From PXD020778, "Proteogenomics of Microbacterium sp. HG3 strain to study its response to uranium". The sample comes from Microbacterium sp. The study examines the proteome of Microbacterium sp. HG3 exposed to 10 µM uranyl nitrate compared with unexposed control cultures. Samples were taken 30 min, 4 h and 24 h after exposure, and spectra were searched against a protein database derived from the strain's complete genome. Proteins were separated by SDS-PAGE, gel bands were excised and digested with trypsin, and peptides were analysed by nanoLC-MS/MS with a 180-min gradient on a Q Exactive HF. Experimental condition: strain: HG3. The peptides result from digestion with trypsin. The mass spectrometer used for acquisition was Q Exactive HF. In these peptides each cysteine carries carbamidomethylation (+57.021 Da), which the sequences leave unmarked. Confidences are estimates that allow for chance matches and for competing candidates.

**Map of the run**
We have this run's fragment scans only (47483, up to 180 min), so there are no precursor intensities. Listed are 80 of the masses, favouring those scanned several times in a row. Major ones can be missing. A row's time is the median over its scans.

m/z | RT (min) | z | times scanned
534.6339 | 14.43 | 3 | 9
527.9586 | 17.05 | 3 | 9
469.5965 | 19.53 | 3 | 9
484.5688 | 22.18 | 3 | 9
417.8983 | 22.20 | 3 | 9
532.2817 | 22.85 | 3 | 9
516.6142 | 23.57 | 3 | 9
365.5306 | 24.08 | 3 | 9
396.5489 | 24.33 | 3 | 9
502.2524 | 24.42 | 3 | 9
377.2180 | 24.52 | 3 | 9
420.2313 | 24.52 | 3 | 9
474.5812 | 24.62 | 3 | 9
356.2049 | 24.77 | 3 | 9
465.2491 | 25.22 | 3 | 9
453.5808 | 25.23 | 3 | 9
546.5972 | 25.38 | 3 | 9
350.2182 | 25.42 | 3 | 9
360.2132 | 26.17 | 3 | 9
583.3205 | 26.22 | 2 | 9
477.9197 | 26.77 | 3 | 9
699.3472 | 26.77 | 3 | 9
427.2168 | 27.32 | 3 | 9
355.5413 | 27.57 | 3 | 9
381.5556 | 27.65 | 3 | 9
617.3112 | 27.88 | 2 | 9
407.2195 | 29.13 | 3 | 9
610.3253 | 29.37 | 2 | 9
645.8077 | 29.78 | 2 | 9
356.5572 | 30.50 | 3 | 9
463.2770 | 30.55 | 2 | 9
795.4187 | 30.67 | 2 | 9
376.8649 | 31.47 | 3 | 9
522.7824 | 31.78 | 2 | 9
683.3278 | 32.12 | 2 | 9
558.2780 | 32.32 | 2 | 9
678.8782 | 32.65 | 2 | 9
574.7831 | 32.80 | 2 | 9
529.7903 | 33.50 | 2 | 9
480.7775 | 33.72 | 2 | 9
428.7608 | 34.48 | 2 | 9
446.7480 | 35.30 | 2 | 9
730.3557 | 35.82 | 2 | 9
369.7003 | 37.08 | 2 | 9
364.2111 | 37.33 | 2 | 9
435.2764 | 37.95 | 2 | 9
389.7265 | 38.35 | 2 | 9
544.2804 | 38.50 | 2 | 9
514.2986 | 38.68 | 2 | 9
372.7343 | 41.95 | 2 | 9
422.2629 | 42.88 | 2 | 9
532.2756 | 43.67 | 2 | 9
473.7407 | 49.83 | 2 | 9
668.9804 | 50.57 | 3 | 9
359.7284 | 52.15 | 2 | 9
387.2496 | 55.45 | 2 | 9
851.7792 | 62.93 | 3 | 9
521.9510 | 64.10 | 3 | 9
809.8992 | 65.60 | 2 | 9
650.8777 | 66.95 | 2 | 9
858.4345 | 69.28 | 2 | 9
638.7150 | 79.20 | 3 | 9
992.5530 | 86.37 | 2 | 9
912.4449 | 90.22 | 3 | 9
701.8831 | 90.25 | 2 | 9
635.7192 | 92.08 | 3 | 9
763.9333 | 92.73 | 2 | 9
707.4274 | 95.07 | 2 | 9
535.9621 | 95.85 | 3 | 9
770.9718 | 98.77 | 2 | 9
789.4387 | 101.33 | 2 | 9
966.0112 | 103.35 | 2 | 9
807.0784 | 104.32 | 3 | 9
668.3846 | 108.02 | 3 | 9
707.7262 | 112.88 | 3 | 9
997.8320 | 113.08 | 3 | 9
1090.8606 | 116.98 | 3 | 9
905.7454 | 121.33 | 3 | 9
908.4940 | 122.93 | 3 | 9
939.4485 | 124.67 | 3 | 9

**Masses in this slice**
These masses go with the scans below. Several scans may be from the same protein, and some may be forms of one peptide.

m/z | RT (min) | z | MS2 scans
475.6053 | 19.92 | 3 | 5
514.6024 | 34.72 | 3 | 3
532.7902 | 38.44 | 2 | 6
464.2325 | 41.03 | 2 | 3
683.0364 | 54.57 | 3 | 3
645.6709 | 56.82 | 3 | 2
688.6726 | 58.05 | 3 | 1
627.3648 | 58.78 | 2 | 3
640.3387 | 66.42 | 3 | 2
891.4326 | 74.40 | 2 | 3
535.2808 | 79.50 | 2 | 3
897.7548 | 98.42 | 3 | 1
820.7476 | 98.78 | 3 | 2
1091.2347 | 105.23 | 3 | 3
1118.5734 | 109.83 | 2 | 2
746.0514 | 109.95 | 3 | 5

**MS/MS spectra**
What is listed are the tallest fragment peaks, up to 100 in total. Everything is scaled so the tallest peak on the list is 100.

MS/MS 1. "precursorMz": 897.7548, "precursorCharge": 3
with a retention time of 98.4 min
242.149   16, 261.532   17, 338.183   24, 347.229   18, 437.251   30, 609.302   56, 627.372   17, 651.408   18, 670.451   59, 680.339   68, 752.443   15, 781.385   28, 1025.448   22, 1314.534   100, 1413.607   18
Peak assignments: 338.18: y2 +YR, 437.25: y3 +V, 609.30: y5 +GD, 680.34: y6 +A, 781.39: y7 +T, 1025.45: y9 +DE, 1314.53: y12 +SSD, 1413.61: y13 +V, 242.15: b3 +GAI
Best hit: GAISYVMGEGVTLVSSDDETAGDVYR
Match confidence: 90%

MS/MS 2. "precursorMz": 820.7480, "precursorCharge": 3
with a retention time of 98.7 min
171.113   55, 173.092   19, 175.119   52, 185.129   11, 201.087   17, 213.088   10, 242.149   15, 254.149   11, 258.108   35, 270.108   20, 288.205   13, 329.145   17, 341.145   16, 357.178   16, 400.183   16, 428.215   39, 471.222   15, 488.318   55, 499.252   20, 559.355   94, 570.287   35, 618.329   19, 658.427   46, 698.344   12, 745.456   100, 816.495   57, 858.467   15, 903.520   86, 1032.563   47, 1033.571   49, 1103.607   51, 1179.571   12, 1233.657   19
Peak assignments: 175.12: y1 +R, 288.21: y2 +L, 488.32: y4 +SL, 559.36: y5 +A, 658.43: y6 +V, 745.46: y7 +S, 816.50: y8 +A, 903.52: y9 +S, 1032.56: y10 +E, 1103.61: y11 +A, 171.11: b2 +VA, 242.15: b3 +A, 357.18: b4 +D, 428.22: b5 +A, 499.25: b6 +A, 570.29: b7 +A, 698.34: b8 +Q, 173.09: internal TA, 201.09: internal EA, 258.11: internal AAD, 329.15: internal AADA, 1033.57: y10 isotope
Best hit: VAADAAAQTAADATEAESASVASLLR
Match confidence: 65%
Lower-ranked matches: VAADAAAQTAAEASEAESASVASLLR (confidence 25%)

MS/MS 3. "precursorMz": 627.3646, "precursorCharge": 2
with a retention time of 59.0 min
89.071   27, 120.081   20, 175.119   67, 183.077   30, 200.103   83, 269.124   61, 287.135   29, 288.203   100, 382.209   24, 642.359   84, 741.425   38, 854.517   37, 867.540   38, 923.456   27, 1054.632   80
Peak assignments: 175.12: y1 +R, 288.20: y2 +L, 642.36: y6, 741.43: y7 +V, 854.52: y8 +I, 1054.63: y10 +SL, 200.10: b2 +AQ, 287.14: b3 +S, 183.08: b2-NH3, 269.12: b3-H2O, 382.21: b4-H2O
Best hit: AQSLIVPAADLR
Match confidence: 99%

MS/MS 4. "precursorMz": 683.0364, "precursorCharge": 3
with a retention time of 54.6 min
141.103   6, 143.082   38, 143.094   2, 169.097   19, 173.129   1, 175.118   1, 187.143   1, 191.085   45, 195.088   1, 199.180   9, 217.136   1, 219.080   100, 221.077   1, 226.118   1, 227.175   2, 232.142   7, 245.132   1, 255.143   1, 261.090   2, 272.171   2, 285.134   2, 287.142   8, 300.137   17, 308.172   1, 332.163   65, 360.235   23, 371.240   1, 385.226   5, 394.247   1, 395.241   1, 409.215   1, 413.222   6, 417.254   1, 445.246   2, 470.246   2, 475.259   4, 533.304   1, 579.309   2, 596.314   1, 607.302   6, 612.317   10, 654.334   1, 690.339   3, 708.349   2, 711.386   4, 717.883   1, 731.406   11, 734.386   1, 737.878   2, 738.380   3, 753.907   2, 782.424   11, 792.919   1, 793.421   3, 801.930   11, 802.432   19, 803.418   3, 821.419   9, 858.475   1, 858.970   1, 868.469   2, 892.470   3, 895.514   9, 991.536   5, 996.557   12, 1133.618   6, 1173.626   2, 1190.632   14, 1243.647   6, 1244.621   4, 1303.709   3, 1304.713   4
Peak assignments: 360.24: y3 +GRK, 475.26: y4 +D, 612.32: y5 +H, 711.39: y6 +V, 782.42: y7 +A, 895.51: y8 +I, 996.56: y9 +T, 1133.62: y10 +H, 1190.63: y11 +G, 1303.71: y12 +L, 717.88: y13^2+ +M, 801.93: y15^2+ +PA, 858.48: y16^2+ +I, 219.08: b2 +SM, 332.16: b3 +I, 445.25: b4 +I, 1173.63: y11-NH3, 792.92: y15-H2O^2+, 793.42: y15-NH3^2+, 191.09: a2, 417.25: a4, 141.10: internal PA-CO, 169.10: internal PA, 195.09: internal GH, 199.18: internal II-CO, 217.14: internal MI-CO, 227.18: internal II, 245.13: internal MI, 300.14: internal PAM, 308.17: internal LGH, 413.22: internal IPAM, 607.30: internal PAMLGH, 802.43: y15^2+ isotope, 858.97: y16^2+ isotope, 1304.71: y12 isotope
Best hit: SMIIPAMLGHTIAVHDGRK
Match confidence: 99%

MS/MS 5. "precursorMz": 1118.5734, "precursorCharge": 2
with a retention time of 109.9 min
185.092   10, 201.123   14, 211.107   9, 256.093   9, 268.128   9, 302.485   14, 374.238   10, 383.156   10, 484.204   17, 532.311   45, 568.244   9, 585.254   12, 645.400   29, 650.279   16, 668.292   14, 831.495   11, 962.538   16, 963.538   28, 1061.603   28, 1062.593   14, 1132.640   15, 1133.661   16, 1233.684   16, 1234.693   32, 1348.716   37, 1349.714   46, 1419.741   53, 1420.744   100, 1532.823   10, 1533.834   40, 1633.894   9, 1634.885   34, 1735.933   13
Peak assignments: 374.24: y3 +QVK, 532.31: y5 +SA, 645.40: y6 +I, 831.50: y8 +SV, 962.54: y9 +M, 1061.60: y10 +V, 1132.64: y11 +A, 1233.68: y12 +T, 1348.72: y13 +D, 1419.74: y14 +A, 1532.82: y15 +L, 1633.89: y16 +T, 211.11: b2-H2O, 268.13: b3-H2O, 383.16: b4-H2O, 484.20: b5-H2O, 585.25: b6-H2O, 201.12: a2, 1349.71: y13 isotope
Best hit: EVGDTTTLADTAVMSVISAQVK
Match confidence: 99%

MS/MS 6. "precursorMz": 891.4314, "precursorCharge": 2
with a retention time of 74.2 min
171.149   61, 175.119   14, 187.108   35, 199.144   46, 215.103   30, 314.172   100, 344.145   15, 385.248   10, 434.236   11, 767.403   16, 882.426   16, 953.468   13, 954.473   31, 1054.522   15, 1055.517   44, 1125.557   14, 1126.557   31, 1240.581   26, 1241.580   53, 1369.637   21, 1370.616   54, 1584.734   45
Peak assignments: 175.12: y1 +R, 434.24: y4 +SAT, 767.40: y7 +YVA, 882.43: y8 +D, 953.47: y9 +A, 1054.52: y10 +T, 1125.56: y11 +A, 1240.58: y12 +D, 1369.64: y13 +E, 199.14: b2 +VV, 314.17: b3 +D, 171.15: a2, 187.11: internal VD-CO, 215.10: internal VD, 344.15: internal DVE
Best hit: VVDVEDATADYVASATR
Match confidence: 99%

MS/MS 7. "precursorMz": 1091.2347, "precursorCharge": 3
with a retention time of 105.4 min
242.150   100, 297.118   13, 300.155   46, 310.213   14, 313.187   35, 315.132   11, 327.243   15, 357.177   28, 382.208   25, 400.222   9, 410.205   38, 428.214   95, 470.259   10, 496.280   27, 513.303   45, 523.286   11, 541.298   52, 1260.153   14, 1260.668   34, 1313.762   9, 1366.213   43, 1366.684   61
Peak assignments: 1260.15: y24^2+, 242.15: b3 +GAL, 313.19: b4 +A, 428.21: b5 +D, 541.30: b6 +I, 410.21: b5-H2O, 523.29: b6-H2O, 400.22: a5, 513.30: a6, 300.16: internal LAD
Best hit: GALADIPDPALQASLYETGGASAISVLTEERR
Match confidence: 60%

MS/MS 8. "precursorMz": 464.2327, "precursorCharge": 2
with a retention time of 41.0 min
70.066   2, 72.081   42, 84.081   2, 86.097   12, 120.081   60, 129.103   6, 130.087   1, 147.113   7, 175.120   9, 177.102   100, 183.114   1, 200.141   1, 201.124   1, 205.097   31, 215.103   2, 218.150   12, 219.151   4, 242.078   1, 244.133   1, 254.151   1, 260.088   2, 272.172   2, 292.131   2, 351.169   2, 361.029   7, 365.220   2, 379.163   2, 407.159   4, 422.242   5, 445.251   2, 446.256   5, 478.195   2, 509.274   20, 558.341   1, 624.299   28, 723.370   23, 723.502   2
Peak assignments: 147.11: y1 +K, 218.15: y2 +A, 365.22: y3 +F, 422.24: y4 +G, 509.27: y5 +S, 624.30: y6 +D, 723.37: y7 +V, 205.10: b2 +GF, 129.10: y1-H2O, 130.09: y1-NH3, 200.14: y2-H2O, 201.12: y2-NH3, 177.10: a2, 215.10: internal VD, 242.08: internal DSG-H2O, 260.09: internal DSG, 292.13: internal SGF, 407.16: internal DSGF, 72.08: imm. V, 84.08: imm. K-NH3, 120.08: imm. F
Best hit: GFVDSGFAK
Match confidence: 99%

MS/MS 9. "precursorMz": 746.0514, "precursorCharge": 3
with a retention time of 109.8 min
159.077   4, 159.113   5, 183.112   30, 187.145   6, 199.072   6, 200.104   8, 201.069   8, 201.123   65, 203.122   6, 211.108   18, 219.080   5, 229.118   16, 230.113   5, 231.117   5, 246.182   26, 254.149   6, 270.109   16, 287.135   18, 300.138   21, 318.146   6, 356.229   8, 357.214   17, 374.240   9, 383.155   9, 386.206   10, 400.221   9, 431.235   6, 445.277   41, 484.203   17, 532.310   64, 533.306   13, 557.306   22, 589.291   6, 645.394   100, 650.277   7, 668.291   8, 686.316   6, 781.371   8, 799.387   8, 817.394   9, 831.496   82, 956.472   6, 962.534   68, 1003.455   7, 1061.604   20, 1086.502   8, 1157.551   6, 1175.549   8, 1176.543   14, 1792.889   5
Same neutral mass as scan 5, at another charge and at about the same time. Recurring here: that scan's y3, y5, y6, y8, y9 and y10.
Peak assignments: 246.18: y2 +VK, 374.24: y3 +Q, 445.28: y4 +A, 532.31: y5 +S, 645.39: y6 +I, 831.50: y8 +SV, 962.53: y9 +M, 1061.60: y10 +V, 229.12: b2 +EV, 817.39: b8, 1003.46: b10 +AD, 1175.55: b12 +TA, 356.23: y3-H2O, 357.21: y3-NH3, 211.11: b2-H2O, 383.16: b4-H2O, 484.20: b5-H2O, 799.39: b8-H2O, 1086.50: b11-H2O, 201.12: a2, 159.08: internal SA, 200.10: internal AQ, 201.07: internal MS-H2O, 203.12: internal VM-CO, 219.08: internal MS, 231.12: internal VM, 287.14: internal SAQ, 300.14: internal VMS-H2O, 318.15: internal VMS, 386.21: internal SAQV, 400.22: internal ISAQ, 431.24: internal MSVI
Best hit: EVGDTTTLADTAVMSVISAQVK
Match confidence: 99%

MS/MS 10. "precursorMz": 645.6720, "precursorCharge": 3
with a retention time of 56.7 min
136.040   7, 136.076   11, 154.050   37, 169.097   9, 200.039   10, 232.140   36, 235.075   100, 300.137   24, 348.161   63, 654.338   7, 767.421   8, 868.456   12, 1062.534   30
Peak assignments: 232.14: y2 +GR, 654.34: y6, 767.42: y7 +I, 868.46: y8 +T, 1062.53: y10 +GH, 235.08: b2 +SM(ox), 348.16: b3 +I, 169.10: internal PA, 300.14: internal PAM
Best hit: SM(ox)IIPAMLGHTIAVHDGR
Match confidence: 90%

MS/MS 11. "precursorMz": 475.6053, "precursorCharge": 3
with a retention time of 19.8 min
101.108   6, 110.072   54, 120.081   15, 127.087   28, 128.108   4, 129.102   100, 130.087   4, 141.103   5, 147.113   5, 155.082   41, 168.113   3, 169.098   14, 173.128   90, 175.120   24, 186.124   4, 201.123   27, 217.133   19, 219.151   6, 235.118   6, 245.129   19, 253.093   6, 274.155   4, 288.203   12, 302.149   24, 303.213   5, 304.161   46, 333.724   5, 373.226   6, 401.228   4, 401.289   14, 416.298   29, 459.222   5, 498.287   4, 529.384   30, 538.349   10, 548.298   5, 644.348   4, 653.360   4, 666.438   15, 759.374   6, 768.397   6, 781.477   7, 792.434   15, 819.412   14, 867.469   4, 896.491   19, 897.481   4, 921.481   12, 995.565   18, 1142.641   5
Peak assignments: 147.11: y1 +K, 303.21: y2 +R, 416.30: y3 +L, 529.38: y4 +L, 666.44: y5 +H, 333.72: y5^2+, 781.48: y6 +D, 896.49: y7 +D, 995.57: y8 +V, 498.29: y8^2+, 1142.64: y9 +F, 186.12: b2 +KG, 644.35: b6, 759.37: b7 +D, 129.10: y1-H2O, 130.09: y1-NH3, 168.11: b2-H2O, 169.10: b2-NH3, 101.11: a1, 302.15: internal GPF, 459.22: internal PFVD, 110.07: imm. H, 120.08: imm. F
Best hit: KGPFVDDHLLRK
Match confidence: 99%

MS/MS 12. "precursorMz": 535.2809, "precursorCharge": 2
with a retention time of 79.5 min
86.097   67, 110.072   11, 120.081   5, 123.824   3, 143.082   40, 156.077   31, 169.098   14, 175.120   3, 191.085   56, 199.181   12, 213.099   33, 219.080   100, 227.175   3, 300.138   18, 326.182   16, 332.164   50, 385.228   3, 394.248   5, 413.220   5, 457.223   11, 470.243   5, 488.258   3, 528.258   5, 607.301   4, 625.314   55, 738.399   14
Compared with scan 4, this peptide measures about 977.54 Da lighter. Shared peaks include that scan's b2 and b3. Shifted by that mass: that scan's y10 to 156.08 (y1 here), y11 to 213.10 (y2 here).
Peak assignments: 156.08: y1 +H, 213.10: y2 +G, 326.18: y3 +L, 457.22: y4 +M, 528.26: y5 +A, 625.31: y6 +P, 738.40: y7 +I, 219.08: b2 +SM, 332.16: b3 +I, 191.09: a2, 169.10: internal PA, 199.18: internal II-CO, 227.18: internal II, 300.14: internal PAM, 413.22: internal IPAM, 470.24: internal PAMLG, 86.10: imm. L/I, 110.07: imm. H
Best hit: SMIIPAMLGH
Match confidence: 99%

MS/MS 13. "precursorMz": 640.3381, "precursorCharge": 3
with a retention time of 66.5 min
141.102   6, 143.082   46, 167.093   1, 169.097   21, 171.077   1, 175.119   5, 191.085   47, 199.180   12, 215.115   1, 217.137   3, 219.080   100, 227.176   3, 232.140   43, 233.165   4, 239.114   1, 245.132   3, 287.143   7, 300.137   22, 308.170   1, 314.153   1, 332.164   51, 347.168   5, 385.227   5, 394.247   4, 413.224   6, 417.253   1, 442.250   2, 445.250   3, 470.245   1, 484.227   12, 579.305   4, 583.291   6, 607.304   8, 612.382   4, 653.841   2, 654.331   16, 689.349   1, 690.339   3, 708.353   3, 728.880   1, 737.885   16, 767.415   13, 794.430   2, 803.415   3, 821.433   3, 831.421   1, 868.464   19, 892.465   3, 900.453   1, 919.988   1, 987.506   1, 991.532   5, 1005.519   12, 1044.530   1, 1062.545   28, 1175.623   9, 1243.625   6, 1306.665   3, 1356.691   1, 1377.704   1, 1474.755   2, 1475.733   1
Compared with scan 10, this peptide measures about 16.00 Da lighter. Recurring here: that scan's y2, y6, y7, y8 and y10. Shifted by that mass: scan 10's b2 to 219.08, b3 to 332.16.
Peak assignments: 175.12: y1 +R, 232.14: y2 +G, 347.17: y3 +D, 484.23: y4 +H, 583.29: y5 +V, 654.33: y6 +A, 767.42: y7 +I, 868.46: y8 +T, 1005.52: y9 +H, 1062.55: y10 +G, 1175.62: y11 +L, 1306.67: y12 +M, 653.84: y12^2+, 1377.70: y13 +A, 689.35: y13^2+, 1474.76: y14 +P, 737.89: y14^2+, 794.43: y15^2+ +I, 219.08: b2 +SM, 332.16: b3 +I, 445.25: b4 +I, 215.12: y2-NH3, 987.51: y9-H2O, 1044.53: y10-H2O, 579.31: y11-H2O^2+, 728.88: y14-H2O^2+, 314.15: b3-H2O, 191.09: a2, 417.25: a4, 141.10: internal PA-CO, 169.10: internal PA, 199.18: internal II-CO, 217.14: internal MI-CO, 227.18: internal II, 239.11: internal HT, 245.13: internal MI, 300.14: internal PAM, 308.17: internal LGH, 413.22: internal IPAM, 470.25: internal PAMLG, 607.30: internal PAMLGH
Best hit: SMIIPAMLGHTIAVHDGR
Match confidence: 99%

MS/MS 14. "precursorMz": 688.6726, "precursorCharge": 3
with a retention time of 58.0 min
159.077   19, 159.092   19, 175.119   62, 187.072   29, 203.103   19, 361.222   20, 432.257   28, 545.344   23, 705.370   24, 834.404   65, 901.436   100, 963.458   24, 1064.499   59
Peak assignments: 175.12: y1 +R, 361.22: y3 +SV, 432.26: y4 +A, 545.34: y5 +L, 705.37: y6 +C, 834.40: y7 +E, 963.46: y8 +E, 1064.50: y9 +T, 901.44: b9, 159.08: internal TG, 187.07: internal GE
Best hit: DRLTGTAGEVTEECLASVR
Match confidence: 99%

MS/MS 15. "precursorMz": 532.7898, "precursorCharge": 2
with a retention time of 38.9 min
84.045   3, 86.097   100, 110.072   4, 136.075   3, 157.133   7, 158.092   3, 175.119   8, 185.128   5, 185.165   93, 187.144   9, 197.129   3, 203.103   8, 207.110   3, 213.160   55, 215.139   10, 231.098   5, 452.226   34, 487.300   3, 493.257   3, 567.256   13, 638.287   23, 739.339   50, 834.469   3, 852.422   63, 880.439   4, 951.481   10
Peak assignments: 175.12: y1 +R, 452.23: y4 +GGY, 567.26: y5 +D, 638.29: y6 +A, 739.34: y7 +T, 852.42: y8 +I, 213.16: b2 +LV, 158.09: y1-NH3, 185.17: a2, 187.14: internal IT-CO, 197.13: internal IT-H2O, 215.14: internal IT, 86.10: imm. L/I, 136.08: imm. Y
Best hit: LVITADGGYR
Match confidence: 99%

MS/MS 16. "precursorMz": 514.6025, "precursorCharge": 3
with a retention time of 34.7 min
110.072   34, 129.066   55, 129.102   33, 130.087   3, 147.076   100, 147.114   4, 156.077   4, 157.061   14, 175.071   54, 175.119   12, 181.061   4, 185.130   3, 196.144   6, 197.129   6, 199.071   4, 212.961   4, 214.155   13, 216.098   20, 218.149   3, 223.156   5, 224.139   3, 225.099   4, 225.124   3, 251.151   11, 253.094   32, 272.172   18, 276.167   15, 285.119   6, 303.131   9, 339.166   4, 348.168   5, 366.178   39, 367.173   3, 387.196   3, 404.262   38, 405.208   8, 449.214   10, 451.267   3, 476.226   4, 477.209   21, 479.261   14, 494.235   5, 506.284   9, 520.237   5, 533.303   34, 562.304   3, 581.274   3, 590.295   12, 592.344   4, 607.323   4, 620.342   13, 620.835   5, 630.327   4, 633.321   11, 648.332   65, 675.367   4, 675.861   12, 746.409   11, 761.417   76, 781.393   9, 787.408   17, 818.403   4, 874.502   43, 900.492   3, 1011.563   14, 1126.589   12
Peak assignments: 147.11: y1 +K, 404.26: y3 +TR, 533.30: y4 +E, 648.33: y5 +D, 761.42: y6 +L, 874.50: y7 +L, 1011.56: y8 +H, 506.28: y8^2+, 1126.59: y9 +D, 620.34: y10^2+ +I, 175.07: b2 +SS, 303.13: b3 +Q, 781.39: b7, 129.10: y1-H2O, 130.09: y1-NH3, 630.33: y5-H2O, 675.37: y11-H2O^2+, 675.86: y11-NH3^2+, 157.06: b2-H2O, 285.12: b3-H2O, 147.08: a2, 216.10: internal SQ, 223.16: internal HL-CO, 225.10: internal DH-CO, 251.15: internal HL, 253.09: internal DH, 366.18: internal IDH, 479.26: internal IDHL, 494.24: internal QIDH, 110.07: imm. H
Best hit: SSQIDHLLDETRK
Match confidence: 99%

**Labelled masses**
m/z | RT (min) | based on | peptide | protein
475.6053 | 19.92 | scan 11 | KGPFVDDHLLRK | rpsS
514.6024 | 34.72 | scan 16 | SSQIDHLLDETRK | acs
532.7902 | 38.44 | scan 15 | LVITADGGYR | acs
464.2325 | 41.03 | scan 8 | GFVDSGFAK | -
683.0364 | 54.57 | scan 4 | SMIIPAMLGHTIAVHDGRK | rpsS
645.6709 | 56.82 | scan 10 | SM(ox)IIPAMLGHTIAVHDGR | rpsS
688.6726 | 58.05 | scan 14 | DRLTGTAGEVTEECLASVR | -
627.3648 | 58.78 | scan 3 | AQSLIVPAADLR | -
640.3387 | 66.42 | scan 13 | SMIIPAMLGHTIAVHDGR | rpsS
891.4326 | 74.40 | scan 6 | VVDVEDATADYVASATR | -
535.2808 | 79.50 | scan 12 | SMIIPAMLGH | rpsS
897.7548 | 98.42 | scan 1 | GAISYVMGEGVTLVSSDDETAGDVYR | murI
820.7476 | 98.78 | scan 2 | VAADAAAQTAADATEAESASVASLLR (uncertain) | -
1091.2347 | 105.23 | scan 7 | GALADIPDPALQASLYETGGASAISVLTEERR (uncertain) | -
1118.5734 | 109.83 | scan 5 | EVGDTTTLADTAVMSVISAQVK | a variant or close relative of acs
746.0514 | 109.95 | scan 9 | EVGDTTTLADTAVMSVISAQVK | a variant or close relative of acs

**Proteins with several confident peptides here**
- Scans 4, 10, 11, 12 and 13: 4 peptides of 30S ribosomal protein S19 (rpsS, A0ACD4B4A0, Microbacterium maritypicum). These scans cover residues 7-18 and 38-56 of its 93 residues.
- Scans 5, 9, 15 and 16: 3 peptides of Acetyl-coenzyme A synthetase (acs, A0AAJ5V8X6, Microbacterium maritypicum) or of its close relatives.